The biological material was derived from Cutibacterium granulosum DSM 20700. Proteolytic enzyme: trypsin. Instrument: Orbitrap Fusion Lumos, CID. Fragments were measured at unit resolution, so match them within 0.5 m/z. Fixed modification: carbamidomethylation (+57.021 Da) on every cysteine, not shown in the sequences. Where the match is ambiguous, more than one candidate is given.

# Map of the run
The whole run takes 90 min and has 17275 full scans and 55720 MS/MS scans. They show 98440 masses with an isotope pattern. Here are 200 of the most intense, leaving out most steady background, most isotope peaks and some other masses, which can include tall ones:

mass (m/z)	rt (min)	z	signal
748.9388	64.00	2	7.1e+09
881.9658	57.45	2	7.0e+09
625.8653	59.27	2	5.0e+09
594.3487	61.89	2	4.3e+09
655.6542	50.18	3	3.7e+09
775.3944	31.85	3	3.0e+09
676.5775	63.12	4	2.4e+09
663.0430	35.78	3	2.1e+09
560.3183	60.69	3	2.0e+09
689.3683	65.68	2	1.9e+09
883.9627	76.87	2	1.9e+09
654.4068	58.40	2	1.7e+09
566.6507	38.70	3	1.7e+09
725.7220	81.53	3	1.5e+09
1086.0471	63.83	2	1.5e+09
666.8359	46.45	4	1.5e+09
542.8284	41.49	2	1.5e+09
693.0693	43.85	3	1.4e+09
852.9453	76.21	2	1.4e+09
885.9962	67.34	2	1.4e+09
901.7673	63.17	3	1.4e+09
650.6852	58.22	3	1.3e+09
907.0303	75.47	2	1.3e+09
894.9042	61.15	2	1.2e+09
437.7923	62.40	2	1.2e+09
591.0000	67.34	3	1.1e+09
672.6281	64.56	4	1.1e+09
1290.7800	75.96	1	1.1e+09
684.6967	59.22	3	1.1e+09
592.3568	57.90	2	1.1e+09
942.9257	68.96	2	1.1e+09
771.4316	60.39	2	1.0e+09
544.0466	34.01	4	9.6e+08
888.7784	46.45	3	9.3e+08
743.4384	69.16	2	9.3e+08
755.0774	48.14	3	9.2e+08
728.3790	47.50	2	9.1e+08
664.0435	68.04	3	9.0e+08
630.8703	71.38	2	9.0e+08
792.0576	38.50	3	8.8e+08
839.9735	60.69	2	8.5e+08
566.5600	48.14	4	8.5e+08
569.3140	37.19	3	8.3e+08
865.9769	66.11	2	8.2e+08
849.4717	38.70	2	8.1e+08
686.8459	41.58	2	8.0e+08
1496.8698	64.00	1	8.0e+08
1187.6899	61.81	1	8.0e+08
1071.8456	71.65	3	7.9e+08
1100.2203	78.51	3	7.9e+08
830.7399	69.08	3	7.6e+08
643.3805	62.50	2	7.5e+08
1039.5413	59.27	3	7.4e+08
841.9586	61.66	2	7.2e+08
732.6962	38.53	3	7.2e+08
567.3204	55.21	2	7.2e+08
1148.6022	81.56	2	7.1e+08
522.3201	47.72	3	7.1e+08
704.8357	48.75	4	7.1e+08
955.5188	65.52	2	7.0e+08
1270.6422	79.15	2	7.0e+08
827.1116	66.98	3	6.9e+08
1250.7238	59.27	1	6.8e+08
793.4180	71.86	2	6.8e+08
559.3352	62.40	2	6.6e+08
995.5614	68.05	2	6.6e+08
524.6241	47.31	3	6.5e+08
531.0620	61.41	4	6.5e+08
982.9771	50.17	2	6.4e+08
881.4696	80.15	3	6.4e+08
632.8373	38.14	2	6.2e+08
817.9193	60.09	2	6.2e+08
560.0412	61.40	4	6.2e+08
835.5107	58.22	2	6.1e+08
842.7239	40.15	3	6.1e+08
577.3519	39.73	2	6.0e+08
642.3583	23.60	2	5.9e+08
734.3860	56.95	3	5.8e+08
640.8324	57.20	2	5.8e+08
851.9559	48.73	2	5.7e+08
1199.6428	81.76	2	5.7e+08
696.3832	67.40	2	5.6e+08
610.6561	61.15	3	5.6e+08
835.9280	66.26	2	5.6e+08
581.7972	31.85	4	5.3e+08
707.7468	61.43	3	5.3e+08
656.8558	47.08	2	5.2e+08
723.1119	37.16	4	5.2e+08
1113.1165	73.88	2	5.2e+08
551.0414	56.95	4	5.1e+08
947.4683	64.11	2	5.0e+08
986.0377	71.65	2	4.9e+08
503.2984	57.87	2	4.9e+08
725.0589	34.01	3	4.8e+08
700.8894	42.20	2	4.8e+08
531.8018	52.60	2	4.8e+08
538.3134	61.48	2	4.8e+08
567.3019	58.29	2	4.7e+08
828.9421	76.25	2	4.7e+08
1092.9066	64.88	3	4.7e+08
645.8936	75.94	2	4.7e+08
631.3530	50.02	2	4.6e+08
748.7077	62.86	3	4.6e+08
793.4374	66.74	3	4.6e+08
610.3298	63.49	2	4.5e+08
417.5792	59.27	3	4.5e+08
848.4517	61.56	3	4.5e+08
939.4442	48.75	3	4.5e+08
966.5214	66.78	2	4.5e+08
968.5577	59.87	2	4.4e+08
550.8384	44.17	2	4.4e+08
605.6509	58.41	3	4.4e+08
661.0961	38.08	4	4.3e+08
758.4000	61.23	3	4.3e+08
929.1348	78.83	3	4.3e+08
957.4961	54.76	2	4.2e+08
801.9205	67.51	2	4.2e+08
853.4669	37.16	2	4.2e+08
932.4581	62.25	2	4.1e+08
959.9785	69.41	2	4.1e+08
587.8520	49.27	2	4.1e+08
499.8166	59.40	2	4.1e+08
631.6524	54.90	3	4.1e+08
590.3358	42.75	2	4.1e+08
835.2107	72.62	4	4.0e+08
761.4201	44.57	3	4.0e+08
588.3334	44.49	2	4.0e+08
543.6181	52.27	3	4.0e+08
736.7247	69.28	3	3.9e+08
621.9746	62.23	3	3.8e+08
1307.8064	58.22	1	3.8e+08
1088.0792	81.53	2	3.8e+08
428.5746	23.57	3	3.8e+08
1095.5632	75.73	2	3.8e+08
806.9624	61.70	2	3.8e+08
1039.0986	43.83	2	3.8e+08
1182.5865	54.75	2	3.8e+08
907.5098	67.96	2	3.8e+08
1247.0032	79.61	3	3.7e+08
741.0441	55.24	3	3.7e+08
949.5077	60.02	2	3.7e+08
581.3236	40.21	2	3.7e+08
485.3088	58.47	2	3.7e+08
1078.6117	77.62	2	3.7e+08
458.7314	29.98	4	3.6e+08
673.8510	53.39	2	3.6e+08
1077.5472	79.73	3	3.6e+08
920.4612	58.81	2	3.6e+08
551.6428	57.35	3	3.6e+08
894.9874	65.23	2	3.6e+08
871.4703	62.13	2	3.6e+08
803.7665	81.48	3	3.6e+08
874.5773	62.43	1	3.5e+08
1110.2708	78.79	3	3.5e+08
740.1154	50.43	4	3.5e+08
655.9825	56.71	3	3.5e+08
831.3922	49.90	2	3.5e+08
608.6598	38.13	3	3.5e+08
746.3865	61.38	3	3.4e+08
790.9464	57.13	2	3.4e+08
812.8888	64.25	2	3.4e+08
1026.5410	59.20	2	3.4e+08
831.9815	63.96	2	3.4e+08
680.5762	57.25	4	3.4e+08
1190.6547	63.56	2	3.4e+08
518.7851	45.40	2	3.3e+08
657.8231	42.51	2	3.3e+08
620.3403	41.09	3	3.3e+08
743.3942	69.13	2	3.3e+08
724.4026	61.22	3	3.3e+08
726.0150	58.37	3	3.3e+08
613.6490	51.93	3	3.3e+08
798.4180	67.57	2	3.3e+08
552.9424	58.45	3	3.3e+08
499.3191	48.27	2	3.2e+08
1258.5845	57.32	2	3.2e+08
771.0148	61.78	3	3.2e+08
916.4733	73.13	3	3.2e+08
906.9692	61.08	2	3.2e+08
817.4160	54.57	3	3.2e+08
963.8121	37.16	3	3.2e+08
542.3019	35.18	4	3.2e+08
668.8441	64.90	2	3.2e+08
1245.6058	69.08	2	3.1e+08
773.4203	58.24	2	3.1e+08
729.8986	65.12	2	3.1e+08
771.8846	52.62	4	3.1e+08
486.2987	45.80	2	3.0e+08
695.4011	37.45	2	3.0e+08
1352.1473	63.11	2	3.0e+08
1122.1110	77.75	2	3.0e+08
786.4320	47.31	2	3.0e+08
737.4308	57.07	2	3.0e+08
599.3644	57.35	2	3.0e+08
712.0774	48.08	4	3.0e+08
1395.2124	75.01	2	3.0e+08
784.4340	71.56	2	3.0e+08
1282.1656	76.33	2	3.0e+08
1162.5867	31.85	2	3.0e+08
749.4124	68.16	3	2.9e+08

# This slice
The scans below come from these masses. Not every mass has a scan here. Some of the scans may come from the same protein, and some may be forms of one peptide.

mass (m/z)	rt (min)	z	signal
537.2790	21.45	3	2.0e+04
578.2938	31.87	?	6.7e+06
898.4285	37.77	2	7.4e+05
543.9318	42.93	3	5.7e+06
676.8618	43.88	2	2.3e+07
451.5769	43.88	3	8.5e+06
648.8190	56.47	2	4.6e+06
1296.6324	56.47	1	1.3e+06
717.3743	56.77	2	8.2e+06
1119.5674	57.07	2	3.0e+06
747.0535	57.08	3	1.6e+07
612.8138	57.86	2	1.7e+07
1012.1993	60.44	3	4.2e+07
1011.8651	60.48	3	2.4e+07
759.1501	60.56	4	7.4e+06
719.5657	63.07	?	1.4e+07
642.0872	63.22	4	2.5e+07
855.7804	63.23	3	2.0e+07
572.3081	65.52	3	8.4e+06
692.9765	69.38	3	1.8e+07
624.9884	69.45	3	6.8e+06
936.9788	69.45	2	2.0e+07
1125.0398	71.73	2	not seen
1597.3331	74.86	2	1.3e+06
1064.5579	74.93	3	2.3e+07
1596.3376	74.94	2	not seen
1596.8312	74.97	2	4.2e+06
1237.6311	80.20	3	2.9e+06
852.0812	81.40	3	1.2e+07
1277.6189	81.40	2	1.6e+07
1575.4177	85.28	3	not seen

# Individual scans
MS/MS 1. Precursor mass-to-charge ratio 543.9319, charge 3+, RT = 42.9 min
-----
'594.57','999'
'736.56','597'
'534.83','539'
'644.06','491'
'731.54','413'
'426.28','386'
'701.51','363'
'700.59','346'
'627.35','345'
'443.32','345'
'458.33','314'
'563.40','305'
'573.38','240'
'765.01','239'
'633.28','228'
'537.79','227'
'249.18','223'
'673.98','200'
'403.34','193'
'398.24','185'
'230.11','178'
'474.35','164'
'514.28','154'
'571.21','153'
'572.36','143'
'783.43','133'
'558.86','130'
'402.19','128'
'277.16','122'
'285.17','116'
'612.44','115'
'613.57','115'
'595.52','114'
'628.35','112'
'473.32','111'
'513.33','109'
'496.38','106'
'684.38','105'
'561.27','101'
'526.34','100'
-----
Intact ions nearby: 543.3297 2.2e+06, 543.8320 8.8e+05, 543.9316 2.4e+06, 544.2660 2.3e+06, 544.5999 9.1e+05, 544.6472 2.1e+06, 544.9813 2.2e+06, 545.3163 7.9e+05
Peptide call: TGANVAWFGVGEEHR
Match confidence: firm, 99%
Could also be: nothing close
Source protein: UDP-N-acetylmuramoyl-tripeptide--D-alanyl-D-alanine ligase (H641_06528, U1EWT3)
Labelled peaks:
mz,ion
230.11,b3
426.28,b5-NH3
443.32,b5
496.38,b6-H2O
514.28,b6
558.86,y9++
594.57,y10++
627.35,y5
628.35,y5 isotope
644.06,y11++
736.56,y13++
765.01,y14++
783.43,y7

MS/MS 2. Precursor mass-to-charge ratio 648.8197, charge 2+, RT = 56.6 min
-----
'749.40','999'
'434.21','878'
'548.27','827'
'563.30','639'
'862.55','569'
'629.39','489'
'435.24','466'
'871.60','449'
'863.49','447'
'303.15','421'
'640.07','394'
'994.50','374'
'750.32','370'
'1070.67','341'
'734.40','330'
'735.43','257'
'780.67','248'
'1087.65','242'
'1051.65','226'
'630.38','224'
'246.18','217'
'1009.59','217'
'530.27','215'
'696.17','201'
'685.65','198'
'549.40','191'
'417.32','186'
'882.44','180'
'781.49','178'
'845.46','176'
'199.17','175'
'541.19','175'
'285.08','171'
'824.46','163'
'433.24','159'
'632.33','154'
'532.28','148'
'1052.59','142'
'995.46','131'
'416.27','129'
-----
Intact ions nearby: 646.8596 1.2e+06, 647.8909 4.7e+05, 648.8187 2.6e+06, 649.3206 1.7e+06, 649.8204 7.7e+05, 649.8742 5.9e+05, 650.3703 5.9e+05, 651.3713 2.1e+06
Peptide call: DTAFLVSEMGAR
Match confidence: firm, 99%
Could also be: nothing close
Source protein: UDP-N-acetylmuramoyl-tripeptide--D-alanyl-D-alanine ligase (H641_06528, U1EWT3)
Labelled peaks:
mz,ion
199.17,b2-H2O
246.18,y2
303.15,y3
416.27,y4-H2O
417.32,y4-NH3 or b4-H2O
434.21,y4
530.27,b5-H2O
548.27,b5
549.40,b5 isotope
563.30,y5
629.39,b6-H2O
630.38,b6-H2O isotope
632.33,y6-H2O
640.07,prec-H2O++
734.40,b7
749.40,y7
750.32,y7 isotope
845.46,b8-H2O or y8-NH3
862.55,y8
994.50,b9
995.46,b9 isotope
1009.59,y9
1051.65,b10
1052.59,b10 isotope

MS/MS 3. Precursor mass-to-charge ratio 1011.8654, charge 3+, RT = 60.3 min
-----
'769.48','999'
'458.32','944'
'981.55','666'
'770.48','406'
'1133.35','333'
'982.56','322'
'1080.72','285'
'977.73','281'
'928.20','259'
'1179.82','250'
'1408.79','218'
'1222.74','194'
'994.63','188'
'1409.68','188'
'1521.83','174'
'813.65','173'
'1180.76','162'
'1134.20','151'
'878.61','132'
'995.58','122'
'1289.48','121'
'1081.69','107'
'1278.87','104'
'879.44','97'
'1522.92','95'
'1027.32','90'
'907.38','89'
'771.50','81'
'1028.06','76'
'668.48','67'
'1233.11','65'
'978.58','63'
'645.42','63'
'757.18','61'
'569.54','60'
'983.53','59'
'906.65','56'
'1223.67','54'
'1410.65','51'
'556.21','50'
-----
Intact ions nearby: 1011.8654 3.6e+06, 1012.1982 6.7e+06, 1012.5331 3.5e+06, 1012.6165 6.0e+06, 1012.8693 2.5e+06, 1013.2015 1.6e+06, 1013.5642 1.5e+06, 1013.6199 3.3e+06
Peptide call: SGAAAVLAEHVTDADLPHVVVPDPQQGLAR
Match confidence: good, 90%
Could also be: nothing close
Source protein: UDP-N-acetylmuramoyl-tripeptide--D-alanyl-D-alanine ligase (H641_06528, U1EWT3)
Labelled peaks:
mz,ion
757.18,y14++
769.48,y7
813.65,y15++
878.61,b18++
906.65,y17++
928.20,b19++
977.73,b20++
981.55,y9
982.56,y9 isotope
1027.32,b21++
1080.72,y10
1081.69,y10 isotope
1133.35,b23++
1179.82,y11
1180.76,y11 isotope
1222.74,b13
1223.67,b13 isotope
1233.11,y23++
1278.87,y12
1289.48,y24++
1408.79,b15
1409.68,b15 isotope
1521.83,b16
1522.92,b16 isotope

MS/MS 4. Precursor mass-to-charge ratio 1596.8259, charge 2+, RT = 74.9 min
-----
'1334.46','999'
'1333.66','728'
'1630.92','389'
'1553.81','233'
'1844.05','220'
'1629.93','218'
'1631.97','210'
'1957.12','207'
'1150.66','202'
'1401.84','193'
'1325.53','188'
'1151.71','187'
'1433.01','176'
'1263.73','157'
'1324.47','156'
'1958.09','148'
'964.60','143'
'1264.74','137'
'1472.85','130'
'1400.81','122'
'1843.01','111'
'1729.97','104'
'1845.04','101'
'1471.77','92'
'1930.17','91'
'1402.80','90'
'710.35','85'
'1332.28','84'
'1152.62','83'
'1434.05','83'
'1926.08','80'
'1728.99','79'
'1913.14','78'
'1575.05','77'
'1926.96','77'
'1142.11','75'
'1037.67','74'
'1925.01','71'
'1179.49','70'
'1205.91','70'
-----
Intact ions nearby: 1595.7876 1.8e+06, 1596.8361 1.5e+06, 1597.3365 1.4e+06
Peptide call: LTNVVPPDVAMVLN(+0.98)VGTAHLGEFGSQDAIAR
Match confidence: tentative, 60%
Could also be: nothing close
Source protein: UDP-N-acetylmuramoyl-tripeptide--D-alanyl-D-alanine ligase (H641_06528, U1EWT3), if the peptide is right
Labelled peaks:
mz,ion
964.60,y9
1150.66,y11
1179.49,y23++
1263.73,y12
1264.74,y12 isotope
1333.66,y26++
1400.81,y13
1433.01,y28++
1471.77,y14
1629.93,y16
1728.99,y17
1729.97,y17 isotope
1844.05,y18
1845.04,y18 isotope
1913.14,b19-NH3
1930.17,b19
1957.12,y19
1958.09,y19 isotope

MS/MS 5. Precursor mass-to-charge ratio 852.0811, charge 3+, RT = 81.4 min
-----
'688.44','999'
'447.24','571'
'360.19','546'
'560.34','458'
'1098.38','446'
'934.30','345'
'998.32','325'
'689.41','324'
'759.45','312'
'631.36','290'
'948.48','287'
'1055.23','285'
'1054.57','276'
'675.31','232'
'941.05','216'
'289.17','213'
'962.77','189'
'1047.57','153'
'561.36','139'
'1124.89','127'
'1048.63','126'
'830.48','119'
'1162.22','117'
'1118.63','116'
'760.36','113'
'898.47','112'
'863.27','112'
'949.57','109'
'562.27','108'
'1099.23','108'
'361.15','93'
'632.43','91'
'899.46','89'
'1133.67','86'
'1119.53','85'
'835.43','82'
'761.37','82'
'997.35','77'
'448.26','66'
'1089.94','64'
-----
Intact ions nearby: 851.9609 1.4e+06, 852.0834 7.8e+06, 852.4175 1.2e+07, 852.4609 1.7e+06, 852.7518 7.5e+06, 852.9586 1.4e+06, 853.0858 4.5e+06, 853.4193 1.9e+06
Peptide call: GFDEILCIGQYAEDLAAGAISAGGR
Match confidence: firm, 99%
Could also be: nothing close
Source protein: UDP-N-acetylmuramoyl-tripeptide--D-alanyl-D-alanine ligase (H641_06528, U1EWT3)
Labelled peaks:
mz,ion
289.17,y3
360.19,y4
361.15,y4 isotope
447.24,y5
448.26,y5 isotope
560.34,y6
561.36,y6 isotope
631.36,y7
632.43,y7 isotope
675.31,b6
688.44,y8
689.41,y8 isotope
759.45,y9
760.36,y9 isotope
830.48,y10
835.43,b7
863.27,b15++
898.47,b16++
934.30,b17++
948.48,b8
949.57,b8 isotope
962.77,b18++
997.35,y20++
998.32,b19++
1054.57,b20++
1098.38,b21++
1133.67,b22++ or b10
1162.22,b23++

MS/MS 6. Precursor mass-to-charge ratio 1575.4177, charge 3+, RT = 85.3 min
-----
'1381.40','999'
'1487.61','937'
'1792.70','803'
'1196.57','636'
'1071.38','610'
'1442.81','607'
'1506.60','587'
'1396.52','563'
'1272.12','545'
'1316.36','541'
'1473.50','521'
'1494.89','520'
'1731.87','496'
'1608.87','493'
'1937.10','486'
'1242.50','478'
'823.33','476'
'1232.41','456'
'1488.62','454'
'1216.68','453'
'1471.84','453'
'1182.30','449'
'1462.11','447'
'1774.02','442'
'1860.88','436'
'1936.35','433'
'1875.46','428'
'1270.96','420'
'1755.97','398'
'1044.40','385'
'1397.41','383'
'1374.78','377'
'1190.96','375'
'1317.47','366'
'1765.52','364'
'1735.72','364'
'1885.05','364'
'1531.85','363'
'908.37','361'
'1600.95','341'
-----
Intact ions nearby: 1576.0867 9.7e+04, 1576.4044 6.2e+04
Peptide call: unidentified

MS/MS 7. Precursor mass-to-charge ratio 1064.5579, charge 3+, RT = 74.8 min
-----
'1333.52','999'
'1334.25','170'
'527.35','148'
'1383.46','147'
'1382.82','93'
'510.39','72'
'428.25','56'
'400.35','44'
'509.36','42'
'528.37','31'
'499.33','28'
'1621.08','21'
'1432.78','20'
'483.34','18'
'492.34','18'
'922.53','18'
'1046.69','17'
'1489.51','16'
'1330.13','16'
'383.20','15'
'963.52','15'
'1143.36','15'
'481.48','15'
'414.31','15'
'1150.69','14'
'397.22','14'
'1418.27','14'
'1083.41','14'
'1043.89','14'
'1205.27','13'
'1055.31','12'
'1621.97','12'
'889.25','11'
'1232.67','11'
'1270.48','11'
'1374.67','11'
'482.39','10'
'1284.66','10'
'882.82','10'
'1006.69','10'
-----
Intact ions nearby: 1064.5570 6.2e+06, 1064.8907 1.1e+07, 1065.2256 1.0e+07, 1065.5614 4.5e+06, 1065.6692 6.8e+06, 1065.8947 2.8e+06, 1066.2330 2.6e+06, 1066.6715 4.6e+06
Peptide call: LTNVVPPDVAMVLNVGTAHLGEFGSQDAIAR
Match confidence: tentative, 60%
Could also be: nothing close
Source protein: UDP-N-acetylmuramoyl-tripeptide--D-alanyl-D-alanine ligase (H641_06528, U1EWT3), if the peptide is right
Labelled peaks:
mz,ion
428.25,b4
499.33,a5
509.36,b5-H2O
510.39,b5-NH3
527.35,b5
1333.52,y26++
1382.82,y27++

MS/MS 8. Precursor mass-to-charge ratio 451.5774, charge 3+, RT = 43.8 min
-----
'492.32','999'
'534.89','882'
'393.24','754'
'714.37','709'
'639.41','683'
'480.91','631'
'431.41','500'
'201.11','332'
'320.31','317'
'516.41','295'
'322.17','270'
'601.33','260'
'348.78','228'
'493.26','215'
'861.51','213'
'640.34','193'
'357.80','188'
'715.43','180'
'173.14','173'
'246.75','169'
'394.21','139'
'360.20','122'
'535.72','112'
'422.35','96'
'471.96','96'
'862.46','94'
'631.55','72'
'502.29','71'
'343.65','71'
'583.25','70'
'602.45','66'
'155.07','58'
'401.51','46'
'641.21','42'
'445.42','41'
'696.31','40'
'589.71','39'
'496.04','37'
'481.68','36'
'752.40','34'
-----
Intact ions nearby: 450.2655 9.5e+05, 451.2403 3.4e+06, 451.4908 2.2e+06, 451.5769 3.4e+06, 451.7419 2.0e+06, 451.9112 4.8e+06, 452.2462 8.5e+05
Peptide call: KACPGSLFVAFR
Match confidence: firm, 99%
Could also be: nothing close
Source protein: UDP-N-acetylmuramoyl-tripeptide--D-alanyl-D-alanine ligase (H641_06528, U1EWT3)
Labelled peaks:
mz,ion
246.75,y4++
320.31,y5++
322.17,y2
348.78,b7-H2O++
357.80,b7++
360.20,b3
393.24,y3
394.21,y3 isotope
422.35,b8-H2O++
431.41,b8++
471.96,b9-H2O++
480.91,b9++
492.32,y4
493.26,y4 isotope
516.41,b10++
583.25,b6-H2O
589.71,b11++
601.33,b6
602.45,b6 isotope
639.41,y5
640.34,y5 isotope
696.31,b7-H2O
714.37,b7
715.43,b7 isotope
752.40,y6
861.51,b8
862.46,b8 isotope

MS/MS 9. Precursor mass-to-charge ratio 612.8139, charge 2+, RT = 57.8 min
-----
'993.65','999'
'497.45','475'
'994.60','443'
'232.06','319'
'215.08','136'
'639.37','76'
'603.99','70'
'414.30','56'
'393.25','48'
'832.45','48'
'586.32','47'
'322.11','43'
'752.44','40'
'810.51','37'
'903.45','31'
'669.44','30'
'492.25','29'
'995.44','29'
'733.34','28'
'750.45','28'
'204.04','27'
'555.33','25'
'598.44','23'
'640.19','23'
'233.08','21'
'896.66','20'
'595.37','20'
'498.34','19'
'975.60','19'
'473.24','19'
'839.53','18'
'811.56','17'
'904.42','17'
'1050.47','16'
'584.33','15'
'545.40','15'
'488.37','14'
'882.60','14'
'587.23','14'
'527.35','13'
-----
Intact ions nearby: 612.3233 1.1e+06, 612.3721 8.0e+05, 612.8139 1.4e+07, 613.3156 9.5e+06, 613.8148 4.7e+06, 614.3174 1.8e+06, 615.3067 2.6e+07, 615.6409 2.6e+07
Against scan 8, the neutral mass is about 128.10 Da lighter. Recurring here: that scan's y2, y3, y4, y5 and y6. Shifted by that mass: scan 8's b3 to 232.06 (b2 here), b6 to 473.24 (b5 here), b7 to 586.32 (b6 here), b8 to 733.34 (b7 here).
Peptide call: ACPGSLFVAFR
Match confidence: firm, 99%
Could also be: nothing close
Source protein: UDP-N-acetylmuramoyl-tripeptide--D-alanyl-D-alanine ligase (H641_06528, U1EWT3)
Labelled peaks:
mz,ion
204.04,a2
215.08,b2-NH3
232.06,b2
322.11,y2
393.25,y3
473.24,b5
492.25,y4
497.45,y9++
586.32,b6
587.23,b6 isotope
603.99,prec-H2O++
639.37,y5
640.19,y5 isotope
733.34,b7
752.44,y6
832.45,b8
896.66,y8
903.45,b9
904.42,b9 isotope
993.65,y9
994.60,y9 isotope
1050.47,b10

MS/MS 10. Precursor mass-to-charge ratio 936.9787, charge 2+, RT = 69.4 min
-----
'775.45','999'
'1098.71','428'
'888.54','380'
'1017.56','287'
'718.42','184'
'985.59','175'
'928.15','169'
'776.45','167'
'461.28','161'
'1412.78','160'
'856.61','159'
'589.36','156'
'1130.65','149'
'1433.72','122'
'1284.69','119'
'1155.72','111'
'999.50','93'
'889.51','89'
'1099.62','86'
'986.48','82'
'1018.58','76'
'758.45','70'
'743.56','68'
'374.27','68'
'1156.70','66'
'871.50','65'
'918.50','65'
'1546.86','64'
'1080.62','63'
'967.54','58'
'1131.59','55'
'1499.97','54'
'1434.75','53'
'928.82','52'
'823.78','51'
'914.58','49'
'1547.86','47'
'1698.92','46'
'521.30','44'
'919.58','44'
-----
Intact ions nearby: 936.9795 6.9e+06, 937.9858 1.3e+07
Peptide call: GVAVLGDMLELGEQSAQR
Match confidence: firm, 99%
Could also be: nothing close
Source protein: UDP-N-acetylmuramoyl-tripeptide--D-alanyl-D-alanine ligase (H641_06528, U1EWT3)
Labelled peaks:
mz,ion
374.27,y3
461.28,y4
589.36,y5
718.42,y6
743.56,b8
758.45,y7-NH3
775.45,y7
776.45,y7 isotope
823.78,y15++
856.61,b9
871.50,y8-NH3
888.54,y8
889.51,y8 isotope
928.15,prec-H2O++
967.54,b10-H2O
985.59,b10
986.48,b10 isotope
999.50,y9-H2O
1017.56,y9
1018.58,y9 isotope
1080.62,b11-H2O
1098.71,b11
1099.62,b11 isotope
1130.65,y10
1131.59,y10 isotope
1155.72,b12
1156.70,b12 isotope
1284.69,b13
1412.78,b14
1433.72,y13
1434.75,y13 isotope
1499.97,b15
1546.86,y14
1547.86,y14 isotope

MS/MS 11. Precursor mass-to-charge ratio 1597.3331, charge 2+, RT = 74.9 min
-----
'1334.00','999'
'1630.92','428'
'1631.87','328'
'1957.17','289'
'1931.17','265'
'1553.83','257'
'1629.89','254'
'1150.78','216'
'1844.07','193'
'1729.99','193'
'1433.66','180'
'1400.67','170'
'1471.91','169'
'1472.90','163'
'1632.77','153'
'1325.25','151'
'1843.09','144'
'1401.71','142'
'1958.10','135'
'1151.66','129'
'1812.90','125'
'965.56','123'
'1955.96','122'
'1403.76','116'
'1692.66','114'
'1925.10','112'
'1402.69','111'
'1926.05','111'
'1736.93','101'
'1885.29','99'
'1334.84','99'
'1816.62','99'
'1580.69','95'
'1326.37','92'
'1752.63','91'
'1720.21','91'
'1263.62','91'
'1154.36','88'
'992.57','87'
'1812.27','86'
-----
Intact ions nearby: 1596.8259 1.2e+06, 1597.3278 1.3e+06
Peptide call: LTNVVPPDVAMVLNVGTAHLGEFGSQDAIAR picked at isotope +2
Match confidence: speculative, 25%
Could also be: LTNVVPPDVAMVLNVGTAHLGEFGSQ(+0.98)DAIAR picked at isotope +1 - speculative, 20%; LTNVVPPDVAMVLN(+0.98)VGTAHLGEFGSQDAIAR picked at isotope +1 - speculative, 5%
Source protein: UDP-N-acetylmuramoyl-tripeptide--D-alanyl-D-alanine ligase (H641_06528, U1EWT3), if the peptide is right
Labelled peaks under the best match:
mz,ion
1150.78,y11
1151.66,y11 isotope
1263.62,y12
1400.67,y13
1401.71,y13 isotope
1471.91,y14
1472.90,y14 isotope
1629.89,y16
1843.09,y18
1844.07,y18 isotope
1955.96,y19

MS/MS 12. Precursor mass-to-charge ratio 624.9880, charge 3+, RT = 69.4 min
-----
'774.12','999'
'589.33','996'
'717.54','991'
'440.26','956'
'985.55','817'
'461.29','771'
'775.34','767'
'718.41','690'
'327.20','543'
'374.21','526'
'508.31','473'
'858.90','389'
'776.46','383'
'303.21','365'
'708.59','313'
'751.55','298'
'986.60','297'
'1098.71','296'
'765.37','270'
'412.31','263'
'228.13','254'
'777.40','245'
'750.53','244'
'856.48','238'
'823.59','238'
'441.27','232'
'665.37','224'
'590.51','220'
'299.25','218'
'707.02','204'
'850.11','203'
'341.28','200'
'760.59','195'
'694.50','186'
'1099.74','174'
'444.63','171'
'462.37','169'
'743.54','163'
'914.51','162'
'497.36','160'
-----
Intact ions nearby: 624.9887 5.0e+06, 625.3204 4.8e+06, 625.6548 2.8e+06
The same neutral mass as scan 10, at another charge and at about the same time. Recurring here: scan 10's b9, b10, b11, y3, y4, y5, y6 and y15++.
Peptide call: GVAVLGDMLELGEQSAQR
Match confidence: firm, 99%
Could also be: nothing close
Source protein: UDP-N-acetylmuramoyl-tripeptide--D-alanyl-D-alanine ligase (H641_06528, U1EWT3)
Labelled peaks:
mz,ion
228.13,b3
299.25,a4
303.21,y2
327.20,b4
374.21,y3
412.31,a5
440.26,b5
441.27,b5 isotope
461.29,y4
462.37,y4 isotope
497.36,b6
589.33,y5
590.51,y5 isotope
707.02,b14++
717.54,y13++
718.41,y6
743.54,b8
750.53,b15++
765.37,y14-NH3++ or y14-H2O++
774.12,y14++
823.59,y15++
850.11,b17++ or y16-H2O++
856.48,b9
858.90,y16++
985.55,b10
986.60,b10 isotope
1098.71,b11
1099.74,b11 isotope

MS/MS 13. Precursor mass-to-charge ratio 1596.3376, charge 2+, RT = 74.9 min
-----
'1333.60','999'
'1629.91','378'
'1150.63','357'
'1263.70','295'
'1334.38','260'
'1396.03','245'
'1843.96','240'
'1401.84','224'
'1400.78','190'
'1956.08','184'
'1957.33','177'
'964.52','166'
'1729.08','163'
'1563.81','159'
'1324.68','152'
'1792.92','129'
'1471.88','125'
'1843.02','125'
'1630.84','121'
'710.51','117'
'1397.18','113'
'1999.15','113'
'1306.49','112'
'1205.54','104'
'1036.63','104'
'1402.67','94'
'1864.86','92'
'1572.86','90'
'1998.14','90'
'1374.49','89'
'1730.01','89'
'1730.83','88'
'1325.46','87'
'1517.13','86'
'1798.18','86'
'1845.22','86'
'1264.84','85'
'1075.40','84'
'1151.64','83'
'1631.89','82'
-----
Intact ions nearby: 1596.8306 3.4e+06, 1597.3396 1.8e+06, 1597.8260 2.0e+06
Peptide call: LTNVVPPDVAMVLNVGTAHLGEFGSQDAIAR
Match confidence: good, 90%
Could also be: nothing close
Source protein: UDP-N-acetylmuramoyl-tripeptide--D-alanyl-D-alanine ligase (H641_06528, U1EWT3)
Labelled peaks:
mz,ion
964.52,y9
1150.63,y11
1151.64,y11 isotope
1263.70,y12
1264.84,y12 isotope
1333.60,y26++
1400.78,y13
1471.88,y14
1572.86,y15
1629.91,y16
1630.84,y16 isotope
1729.08,y17
1730.01,y17 isotope
1843.02,y18
1956.08,y19

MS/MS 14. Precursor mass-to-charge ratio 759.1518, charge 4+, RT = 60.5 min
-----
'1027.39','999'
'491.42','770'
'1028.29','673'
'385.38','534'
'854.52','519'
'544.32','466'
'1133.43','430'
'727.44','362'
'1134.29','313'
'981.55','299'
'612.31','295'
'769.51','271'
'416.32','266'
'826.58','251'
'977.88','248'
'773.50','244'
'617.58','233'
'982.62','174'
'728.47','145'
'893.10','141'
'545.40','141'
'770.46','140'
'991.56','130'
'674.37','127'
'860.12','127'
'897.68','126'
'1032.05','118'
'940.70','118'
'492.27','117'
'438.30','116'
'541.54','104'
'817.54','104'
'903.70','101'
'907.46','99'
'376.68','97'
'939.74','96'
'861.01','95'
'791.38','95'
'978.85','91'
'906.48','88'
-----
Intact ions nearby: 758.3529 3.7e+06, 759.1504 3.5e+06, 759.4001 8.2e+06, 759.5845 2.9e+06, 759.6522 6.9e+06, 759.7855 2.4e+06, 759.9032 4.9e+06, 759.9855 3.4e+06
The same neutral mass as scan 3, at another charge and at about the same time. The peaks in common include scan 3's b20++, b21++, b23++, y7, y9 and y17++.
Peptide call: SGAAAVLAEHVTDADLPHVVVPDPQQGLAR
Match confidence: good, 90%
Could also be: nothing close
Source protein: UDP-N-acetylmuramoyl-tripeptide--D-alanyl-D-alanine ligase (H641_06528, U1EWT3)
Labelled peaks:
mz,ion
385.38,y7++
416.32,y4
491.42,y9++
544.32,y5
545.40,y5 isotope
769.51,y7
860.12,y24+++
897.68,y17-H2O++
906.48,y17++
907.46,b10
977.88,b20++
981.55,y9
982.62,y9 isotope
1027.39,b21++
1133.43,b23++

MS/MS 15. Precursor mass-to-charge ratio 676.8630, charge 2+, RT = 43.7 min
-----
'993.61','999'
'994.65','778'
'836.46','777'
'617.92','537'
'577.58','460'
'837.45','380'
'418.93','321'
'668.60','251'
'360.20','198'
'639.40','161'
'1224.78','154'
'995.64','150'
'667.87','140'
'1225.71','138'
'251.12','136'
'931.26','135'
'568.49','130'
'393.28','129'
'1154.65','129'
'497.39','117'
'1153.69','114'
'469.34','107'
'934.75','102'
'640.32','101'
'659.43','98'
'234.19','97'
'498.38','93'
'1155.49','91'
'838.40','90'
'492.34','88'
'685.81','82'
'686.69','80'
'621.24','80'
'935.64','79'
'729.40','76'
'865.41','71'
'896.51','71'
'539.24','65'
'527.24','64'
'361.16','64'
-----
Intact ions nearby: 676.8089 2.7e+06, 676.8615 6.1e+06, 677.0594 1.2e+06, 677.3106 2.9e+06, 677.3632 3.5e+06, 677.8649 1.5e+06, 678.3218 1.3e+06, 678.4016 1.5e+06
The same neutral mass as scan 8, in a different charge state and at about the same time. Shared peaks include that scan's b3, y3, y4 and y5.
Peptide call: KACPGSLFVAFR
Match confidence: firm, 99%
Could also be: nothing close
Source protein: UDP-N-acetylmuramoyl-tripeptide--D-alanyl-D-alanine ligase (H641_06528, U1EWT3)
Labelled peaks:
mz,ion
360.20,b3
361.16,b3 isotope
393.28,y3
492.34,y4
497.39,y9++ or b5-NH3
568.49,y10-H2O++
577.58,y10++
639.40,y5
667.87,prec-H2O++
896.51,y8
993.61,y9
994.65,y9 isotope
1153.69,y10
1224.78,y11
1225.71,y11 isotope

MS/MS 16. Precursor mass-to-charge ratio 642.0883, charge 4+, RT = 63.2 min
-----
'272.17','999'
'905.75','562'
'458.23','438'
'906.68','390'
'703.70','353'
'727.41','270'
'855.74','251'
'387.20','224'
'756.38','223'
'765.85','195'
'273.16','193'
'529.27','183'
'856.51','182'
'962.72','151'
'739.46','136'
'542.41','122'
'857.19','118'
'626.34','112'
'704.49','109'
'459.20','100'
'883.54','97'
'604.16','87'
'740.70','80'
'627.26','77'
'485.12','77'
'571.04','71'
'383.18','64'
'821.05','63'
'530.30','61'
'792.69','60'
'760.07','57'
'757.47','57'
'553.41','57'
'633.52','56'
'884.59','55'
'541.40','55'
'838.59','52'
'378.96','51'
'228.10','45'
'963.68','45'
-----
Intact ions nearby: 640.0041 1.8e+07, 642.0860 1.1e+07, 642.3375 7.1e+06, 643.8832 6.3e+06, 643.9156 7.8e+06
Peptide call: AKGEILEALRPDCWAVLNAADPR
Match confidence: good, 90%
Could also be: nothing close
Source protein: UDP-N-acetylmuramoyl-tripeptide--D-alanyl-D-alanine ligase (H641_06528, U1EWT3)
Labelled peaks:
mz,ion
272.17,y2
387.20,y3
458.23,y4
459.20,y4 isotope
529.27,y5
530.30,y5 isotope
604.16,b16+++
626.34,y6-NH3
703.70,b19+++
727.41,b13++ or y19+++
739.46,y7-NH3
756.38,y7
757.47,y7 isotope
855.74,b15++
905.75,b16++

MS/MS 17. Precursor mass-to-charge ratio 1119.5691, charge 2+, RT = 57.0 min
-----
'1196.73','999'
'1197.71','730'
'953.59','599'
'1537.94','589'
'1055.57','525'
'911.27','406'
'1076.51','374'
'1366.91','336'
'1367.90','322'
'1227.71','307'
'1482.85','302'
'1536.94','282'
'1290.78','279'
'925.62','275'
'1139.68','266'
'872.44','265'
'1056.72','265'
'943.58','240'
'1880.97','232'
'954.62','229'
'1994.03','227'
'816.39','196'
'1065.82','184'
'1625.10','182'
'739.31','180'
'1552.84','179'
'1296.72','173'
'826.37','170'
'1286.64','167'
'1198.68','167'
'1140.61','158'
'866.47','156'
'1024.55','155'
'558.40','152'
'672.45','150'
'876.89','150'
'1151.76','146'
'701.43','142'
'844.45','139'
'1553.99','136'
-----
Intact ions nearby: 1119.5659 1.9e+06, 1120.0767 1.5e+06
Peptide call: VVTADEAADAVGWSGHDVVLVK
Match confidence: good, 90%
Could also be: nothing close
Source protein: UDP-N-acetylmuramoyl-tripeptide--D-alanyl-D-alanine ligase (H641_06528, U1EWT3)
Labelled peaks:
mz,ion
672.45,y6
739.31,b8-H2O
844.45,a9
866.47,y8
872.44,b9
876.89,y17++
925.62,y18-H2O++ or b10-H2O
943.58,b10
953.59,y9
954.62,y9 isotope
1024.55,b11-H2O
1139.68,y10
1140.61,y10 isotope
1196.73,y11
1197.71,y11 isotope
1366.91,y13
1367.90,y13 isotope
1552.84,y15
1553.99,y15 isotope

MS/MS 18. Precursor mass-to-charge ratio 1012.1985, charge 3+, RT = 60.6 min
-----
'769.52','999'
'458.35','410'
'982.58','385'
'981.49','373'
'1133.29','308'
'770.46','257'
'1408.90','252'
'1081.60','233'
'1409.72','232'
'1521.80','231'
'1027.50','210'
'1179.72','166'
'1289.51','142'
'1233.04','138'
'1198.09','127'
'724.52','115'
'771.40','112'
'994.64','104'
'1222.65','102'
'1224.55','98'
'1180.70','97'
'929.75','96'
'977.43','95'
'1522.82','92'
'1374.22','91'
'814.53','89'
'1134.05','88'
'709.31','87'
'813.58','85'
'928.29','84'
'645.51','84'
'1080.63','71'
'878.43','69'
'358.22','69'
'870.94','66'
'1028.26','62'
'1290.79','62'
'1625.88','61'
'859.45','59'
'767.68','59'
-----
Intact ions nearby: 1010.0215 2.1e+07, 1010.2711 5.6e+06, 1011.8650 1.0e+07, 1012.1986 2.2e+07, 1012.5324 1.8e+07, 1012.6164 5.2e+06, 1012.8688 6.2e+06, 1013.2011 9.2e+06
Peptide call: SGAAAVLAEHVTDADLPHVVVPDPQQGLAR picked at isotope +1
Match confidence: firm, 99%
Could also be: nothing close
Source protein: UDP-N-acetylmuramoyl-tripeptide--D-alanyl-D-alanine ligase (H641_06528, U1EWT3)
Labelled peaks:
mz,ion
358.22,b5
769.52,y7
813.58,y15++
870.94,y16++
878.43,b18++
928.29,b19++
981.49,y9
982.58,y29+++
1027.50,b21++
1080.63,y10
1133.29,b23++
1179.72,y11
1180.70,y11 isotope
1222.65,b13
1233.04,y23++
1289.51,y24++
1374.22,y26++
1521.80,b16
1522.82,b16 isotope
1625.88,y15

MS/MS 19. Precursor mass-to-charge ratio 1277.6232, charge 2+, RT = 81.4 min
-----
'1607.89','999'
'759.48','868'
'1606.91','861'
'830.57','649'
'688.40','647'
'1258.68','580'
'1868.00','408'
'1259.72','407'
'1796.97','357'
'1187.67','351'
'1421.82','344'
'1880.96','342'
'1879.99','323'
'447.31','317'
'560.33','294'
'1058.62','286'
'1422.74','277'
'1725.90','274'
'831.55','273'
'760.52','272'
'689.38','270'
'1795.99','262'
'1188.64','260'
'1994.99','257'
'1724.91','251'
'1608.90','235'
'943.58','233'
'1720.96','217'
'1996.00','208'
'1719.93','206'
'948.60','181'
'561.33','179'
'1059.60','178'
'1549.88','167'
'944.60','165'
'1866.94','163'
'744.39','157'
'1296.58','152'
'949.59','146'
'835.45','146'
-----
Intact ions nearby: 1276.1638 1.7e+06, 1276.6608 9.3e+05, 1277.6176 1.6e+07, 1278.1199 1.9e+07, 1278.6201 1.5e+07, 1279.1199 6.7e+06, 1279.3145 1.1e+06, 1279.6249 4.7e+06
Same neutral mass as scan 5, in a different charge state and at about the same time. The peaks in common include scan 5's b7, b8, y5, y6, y8, y9 and y10.
Peptide call: GFDEILCIGQYAEDLAAGAISAGGR
Match confidence: firm, 99%
Could also be: nothing close
Source protein: UDP-N-acetylmuramoyl-tripeptide--D-alanyl-D-alanine ligase (H641_06528, U1EWT3)
Labelled peaks:
mz,ion
447.31,y5
560.33,y6
688.40,y8
689.38,y8 isotope
759.48,y9
760.52,y9 isotope
830.57,y10
831.55,y10 isotope
835.45,b7
943.58,y11
944.60,y11 isotope
948.60,b8
1058.62,y12
1059.60,y12 isotope
1187.67,y13
1188.64,y13 isotope
1258.68,y14
1259.72,y14 isotope
1296.58,b11
1421.82,y15
1422.74,y15 isotope
1549.88,y16
1606.91,y17
1607.89,y17 isotope
1719.93,y18
1720.96,y18 isotope
1724.91,b15
1725.90,b15 isotope
1795.99,b16
1796.97,b16 isotope
1866.94,b17
1879.99,y19
1880.96,y19 isotope
1994.99,b19
1996.00,b19 isotope

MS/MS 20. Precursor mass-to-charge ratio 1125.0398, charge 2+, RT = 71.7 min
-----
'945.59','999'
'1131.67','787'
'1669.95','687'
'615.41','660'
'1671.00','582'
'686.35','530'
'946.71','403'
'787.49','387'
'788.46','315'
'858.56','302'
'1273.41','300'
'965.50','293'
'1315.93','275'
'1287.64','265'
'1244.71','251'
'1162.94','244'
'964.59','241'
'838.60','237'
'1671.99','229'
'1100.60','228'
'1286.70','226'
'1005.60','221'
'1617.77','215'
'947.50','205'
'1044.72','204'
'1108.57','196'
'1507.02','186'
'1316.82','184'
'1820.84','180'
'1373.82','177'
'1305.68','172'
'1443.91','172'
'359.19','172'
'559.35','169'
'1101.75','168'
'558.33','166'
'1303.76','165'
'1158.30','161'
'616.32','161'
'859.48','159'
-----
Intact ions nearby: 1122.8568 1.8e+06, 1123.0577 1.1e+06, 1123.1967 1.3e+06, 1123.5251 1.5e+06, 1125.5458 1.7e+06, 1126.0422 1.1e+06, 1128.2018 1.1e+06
Peptide call: EMSMTPEQALWSATAGGAAALR
Match confidence: firm, 99%
Could also be: nothing close
Source protein: Imidazolonepropionase (hutI, U1GFI3)
Labelled peaks:
mz,ion
359.19,y3
558.33,y6
615.41,y7
616.32,y7 isotope
686.35,y8
787.49,y9
858.56,y10
859.48,y10 isotope
945.59,y11
946.71,y11 isotope
1005.60,b9
1100.60,b10-H2O
1101.75,b10-H2O isotope
1131.67,y12
1244.71,y13
1286.70,b11-H2O
1287.64,b11-NH3
1315.93,y14
1316.82,y14 isotope
1443.91,y15
1617.77,b15-NH3
1669.95,y17
1671.00,y17 isotope

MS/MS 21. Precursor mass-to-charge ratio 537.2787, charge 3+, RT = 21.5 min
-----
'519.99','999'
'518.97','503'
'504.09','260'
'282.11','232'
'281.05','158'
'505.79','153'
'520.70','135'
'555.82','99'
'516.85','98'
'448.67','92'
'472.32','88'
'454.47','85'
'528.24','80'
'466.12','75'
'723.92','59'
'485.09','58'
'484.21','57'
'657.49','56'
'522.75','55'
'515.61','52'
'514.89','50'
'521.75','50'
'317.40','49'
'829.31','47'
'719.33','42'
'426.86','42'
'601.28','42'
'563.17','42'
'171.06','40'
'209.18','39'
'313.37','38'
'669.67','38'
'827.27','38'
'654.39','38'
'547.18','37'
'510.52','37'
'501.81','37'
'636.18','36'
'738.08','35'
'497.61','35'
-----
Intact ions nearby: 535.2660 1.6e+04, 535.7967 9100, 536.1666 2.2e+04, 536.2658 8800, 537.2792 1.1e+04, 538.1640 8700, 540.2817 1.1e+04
Peptide call: RRVSTYFTASEHR
Match confidence: speculative, 35%
Could also be: nothing close
Source protein: GIY-YIG domain-containing protein (H641_06398, U1F9P0), if the peptide is right
Labelled peaks:
mz,ion
313.37,b2
505.79,y8++
528.24,y4

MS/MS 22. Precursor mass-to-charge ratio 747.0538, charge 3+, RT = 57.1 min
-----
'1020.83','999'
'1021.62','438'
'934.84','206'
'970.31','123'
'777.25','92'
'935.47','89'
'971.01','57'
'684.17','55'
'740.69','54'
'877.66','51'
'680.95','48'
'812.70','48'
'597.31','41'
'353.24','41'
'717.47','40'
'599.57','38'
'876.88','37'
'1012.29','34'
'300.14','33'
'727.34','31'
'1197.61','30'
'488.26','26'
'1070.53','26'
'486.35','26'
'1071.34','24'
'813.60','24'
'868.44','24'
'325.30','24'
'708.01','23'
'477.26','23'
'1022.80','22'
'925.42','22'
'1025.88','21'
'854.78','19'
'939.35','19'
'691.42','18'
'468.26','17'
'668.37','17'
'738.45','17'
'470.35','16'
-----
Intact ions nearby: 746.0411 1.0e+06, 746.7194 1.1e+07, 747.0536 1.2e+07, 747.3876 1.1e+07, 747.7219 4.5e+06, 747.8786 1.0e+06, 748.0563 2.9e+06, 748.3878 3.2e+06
Peptide call: VVTADEAADAVGWSGHDVVLVK picked at isotope +1
Match confidence: good, 90%
Could also be: nothing close
Source protein: UDP-N-acetylmuramoyl-tripeptide--D-alanyl-D-alanine ligase (H641_06528, U1EWT3)
Labelled peaks:
mz,ion
300.14,b3
353.24,b4-H2O
477.26,y9++
486.35,b5
597.31,b6-H2O
684.17,y13++
777.25,y15++
812.70,y16++
876.88,y17++
934.84,y18++
935.47,y9-H2O
970.31,y19++
1020.83,y20++

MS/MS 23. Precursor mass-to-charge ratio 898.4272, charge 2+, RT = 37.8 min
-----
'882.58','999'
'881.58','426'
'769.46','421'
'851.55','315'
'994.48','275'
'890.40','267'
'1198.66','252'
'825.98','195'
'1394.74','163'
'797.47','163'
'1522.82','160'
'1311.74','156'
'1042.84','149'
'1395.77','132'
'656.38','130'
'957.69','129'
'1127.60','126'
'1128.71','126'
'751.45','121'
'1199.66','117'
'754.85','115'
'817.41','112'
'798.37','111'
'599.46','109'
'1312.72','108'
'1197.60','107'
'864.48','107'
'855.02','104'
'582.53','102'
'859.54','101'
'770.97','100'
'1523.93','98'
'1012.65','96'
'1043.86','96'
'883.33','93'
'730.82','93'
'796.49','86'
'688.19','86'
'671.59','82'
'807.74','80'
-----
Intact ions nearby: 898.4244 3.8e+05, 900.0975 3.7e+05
Peptide call: VSEGILADDVHEQGAQQ
Match confidence: speculative, 25%
Could also be: nothing close
Source protein: UDP-N-acetylmuramoyl-tripeptide--D-alanyl-D-alanine ligase (H641_06528, U1EWT3), if the peptide is right
Labelled peaks:
mz,ion
599.46,b6 or y11++
797.47,y7
882.58,b9-H2O
994.48,y9-NH3
1197.60,y11

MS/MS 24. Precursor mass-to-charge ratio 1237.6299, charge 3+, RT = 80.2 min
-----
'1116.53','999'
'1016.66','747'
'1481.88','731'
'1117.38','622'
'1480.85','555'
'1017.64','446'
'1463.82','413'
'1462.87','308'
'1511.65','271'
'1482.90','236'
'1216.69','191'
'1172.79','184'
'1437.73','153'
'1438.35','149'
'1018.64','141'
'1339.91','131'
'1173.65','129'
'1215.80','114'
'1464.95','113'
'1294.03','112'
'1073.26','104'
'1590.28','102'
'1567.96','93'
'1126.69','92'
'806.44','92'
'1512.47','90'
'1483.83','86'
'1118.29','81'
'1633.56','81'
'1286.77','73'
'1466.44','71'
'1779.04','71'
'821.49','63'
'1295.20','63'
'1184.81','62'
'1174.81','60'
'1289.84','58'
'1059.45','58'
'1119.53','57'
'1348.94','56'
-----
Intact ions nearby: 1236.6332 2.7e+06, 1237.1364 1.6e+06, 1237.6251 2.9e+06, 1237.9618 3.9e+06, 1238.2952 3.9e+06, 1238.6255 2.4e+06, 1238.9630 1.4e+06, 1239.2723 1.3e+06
Peptide call: DLLAQVLEDEGPTVSPIGSFNNEIGVPLTACAVER
Match confidence: tentative, 60%
Could also be: nothing close
Source protein: UDP-N-acetylmuramoyl-tripeptide--D-alanyl-D-alanine ligase (H641_06528, U1EWT3), if the peptide is right
Labelled peaks:
mz,ion
806.44,y7
1016.66,y9
1017.64,y9 isotope
1116.53,y21++
1126.69,b10
1172.79,y11
1173.65,y11 isotope
1289.84,b25-H2O++
1462.87,b14-H2O
1463.82,b14-NH3
1464.95,b14-NH3 isotope
1480.85,b14
1567.96,b15

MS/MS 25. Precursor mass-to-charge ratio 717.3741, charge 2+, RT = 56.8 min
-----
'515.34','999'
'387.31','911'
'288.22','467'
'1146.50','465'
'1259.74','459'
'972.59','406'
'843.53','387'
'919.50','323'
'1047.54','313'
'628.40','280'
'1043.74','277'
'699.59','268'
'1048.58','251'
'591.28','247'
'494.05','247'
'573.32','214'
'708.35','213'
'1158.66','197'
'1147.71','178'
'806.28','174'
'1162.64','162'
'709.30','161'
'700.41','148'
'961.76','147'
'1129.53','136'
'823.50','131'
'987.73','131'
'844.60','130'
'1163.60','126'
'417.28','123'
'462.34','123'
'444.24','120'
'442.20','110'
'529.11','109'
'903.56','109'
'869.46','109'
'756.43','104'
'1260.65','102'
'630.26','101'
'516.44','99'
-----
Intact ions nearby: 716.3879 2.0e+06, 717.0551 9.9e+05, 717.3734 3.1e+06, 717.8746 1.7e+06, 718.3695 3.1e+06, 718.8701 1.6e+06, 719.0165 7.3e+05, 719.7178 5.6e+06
Peptide call: GAFDAEQSLQVLR
Match confidence: firm, 98%
Could also be: nothing close
Source protein: Imidazolonepropionase (hutI, U1GFI3)
Labelled peaks:
mz,ion
288.22,y2
387.31,y3
444.24,b5-H2O
462.34,b5
515.34,y4
516.44,y4 isotope
573.32,b6-H2O
591.28,b6
628.40,y5
708.35,prec-H2O++
806.28,b8
843.53,y7
844.60,y7 isotope
919.50,b9
972.59,y8
1043.74,y9
1047.54,b10
1048.58,b10 isotope
1129.53,b11-NH3
1146.50,b11
1158.66,y10
1259.74,b12
1260.65,b12 isotope

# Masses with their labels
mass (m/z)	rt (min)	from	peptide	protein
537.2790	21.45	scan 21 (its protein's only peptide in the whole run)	RRVSTYFTASEHR (only a guess)	GIY-YIG domain-containing protein (U1F9P0), if the peptide is right (rests on one peptide)
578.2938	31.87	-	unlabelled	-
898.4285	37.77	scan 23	VSEGILADDVHEQGAQQ (only a guess)	UDP-N-acetylmuramoyl-tripeptide--D-alanyl-D-alanine ligase (U1EWT3), if the peptide is right
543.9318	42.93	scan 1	TGANVAWFGVGEEHR	UDP-N-acetylmuramoyl-tripeptide--D-alanyl-D-alanine ligase (U1EWT3)
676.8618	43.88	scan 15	KACPGSLFVAFR	UDP-N-acetylmuramoyl-tripeptide--D-alanyl-D-alanine ligase (U1EWT3)
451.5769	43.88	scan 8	KACPGSLFVAFR	UDP-N-acetylmuramoyl-tripeptide--D-alanyl-D-alanine ligase (U1EWT3)
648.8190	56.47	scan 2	DTAFLVSEMGAR	UDP-N-acetylmuramoyl-tripeptide--D-alanyl-D-alanine ligase (U1EWT3)
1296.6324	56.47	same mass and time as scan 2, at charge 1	DTAFLVSEMGAR	UDP-N-acetylmuramoyl-tripeptide--D-alanyl-D-alanine ligase (U1EWT3)
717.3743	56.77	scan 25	GAFDAEQSLQVLR	hutI
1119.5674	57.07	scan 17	VVTADEAADAVGWSGHDVVLVK	UDP-N-acetylmuramoyl-tripeptide--D-alanyl-D-alanine ligase (U1EWT3)
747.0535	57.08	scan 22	VVTADEAADAVGWSGHDVVLVK picked at isotope +1	UDP-N-acetylmuramoyl-tripeptide--D-alanyl-D-alanine ligase (U1EWT3)
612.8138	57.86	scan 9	ACPGSLFVAFR	UDP-N-acetylmuramoyl-tripeptide--D-alanyl-D-alanine ligase (U1EWT3)
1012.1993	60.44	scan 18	SGAAAVLAEHVTDADLPHVVVPDPQQGLAR picked at isotope +1	UDP-N-acetylmuramoyl-tripeptide--D-alanyl-D-alanine ligase (U1EWT3)
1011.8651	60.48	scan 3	SGAAAVLAEHVTDADLPHVVVPDPQQGLAR	UDP-N-acetylmuramoyl-tripeptide--D-alanyl-D-alanine ligase (U1EWT3)
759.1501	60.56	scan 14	SGAAAVLAEHVTDADLPHVVVPDPQQGLAR	UDP-N-acetylmuramoyl-tripeptide--D-alanyl-D-alanine ligase (U1EWT3)
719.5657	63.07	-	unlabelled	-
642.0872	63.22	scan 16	AKGEILEALRPDCWAVLNAADPR	UDP-N-acetylmuramoyl-tripeptide--D-alanyl-D-alanine ligase (U1EWT3)
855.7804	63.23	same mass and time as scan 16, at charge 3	AKGEILEALRPDCWAVLNAADPR	UDP-N-acetylmuramoyl-tripeptide--D-alanyl-D-alanine ligase (U1EWT3)
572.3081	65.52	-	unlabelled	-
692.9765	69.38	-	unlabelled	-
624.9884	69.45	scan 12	GVAVLGDMLELGEQSAQR	UDP-N-acetylmuramoyl-tripeptide--D-alanyl-D-alanine ligase (U1EWT3)
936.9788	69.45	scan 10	GVAVLGDMLELGEQSAQR	UDP-N-acetylmuramoyl-tripeptide--D-alanyl-D-alanine ligase (U1EWT3)
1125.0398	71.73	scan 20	EMSMTPEQALWSATAGGAAALR	hutI
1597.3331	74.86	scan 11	LTNVVPPDVAMVLNVGTAHLGEFGSQDAIAR picked at isotope +2 (only a guess)	UDP-N-acetylmuramoyl-tripeptide--D-alanyl-D-alanine ligase (U1EWT3), if the peptide is right
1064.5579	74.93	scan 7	LTNVVPPDVAMVLNVGTAHLGEFGSQDAIAR (uncertain)	UDP-N-acetylmuramoyl-tripeptide--D-alanyl-D-alanine ligase (U1EWT3), if the peptide is right
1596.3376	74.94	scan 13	LTNVVPPDVAMVLNVGTAHLGEFGSQDAIAR	UDP-N-acetylmuramoyl-tripeptide--D-alanyl-D-alanine ligase (U1EWT3)
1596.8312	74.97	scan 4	LTNVVPPDVAMVLN(+0.98)VGTAHLGEFGSQDAIAR (uncertain)	UDP-N-acetylmuramoyl-tripeptide--D-alanyl-D-alanine ligase (U1EWT3), if the peptide is right
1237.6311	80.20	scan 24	DLLAQVLEDEGPTVSPIGSFNNEIGVPLTACAVER (uncertain)	UDP-N-acetylmuramoyl-tripeptide--D-alanyl-D-alanine ligase (U1EWT3), if the peptide is right
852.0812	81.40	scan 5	GFDEILCIGQYAEDLAAGAISAGGR	UDP-N-acetylmuramoyl-tripeptide--D-alanyl-D-alanine ligase (U1EWT3)
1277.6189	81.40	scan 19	GFDEILCIGQYAEDLAAGAISAGGR	UDP-N-acetylmuramoyl-tripeptide--D-alanyl-D-alanine ligase (U1EWT3)
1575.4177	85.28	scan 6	unlabelled	-

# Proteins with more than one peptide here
- Scans 1, 2, 3, 5, 8, 9, 10, 12, 13, 14, 15, 16, 17, 18, 19 and 22: 10 peptides of UDP-N-acetylmuramoyl-tripeptide--D-alanyl-D-alanine ligase (H641_06528, U1EWT3). These scans cover residues 1-12, 28-57, 122-133, 141-194, 202-216, 352-369, 381-405 and 408-429 of its 455 residues. Scans 4, 7, 11, 23 and 24 may belong here too.
- Scans 20 and 25: 2 peptides of Imidazolonepropionase (hutI, U1GFI3). These scans cover residues 234-246 and 353-374 of its 428 residues.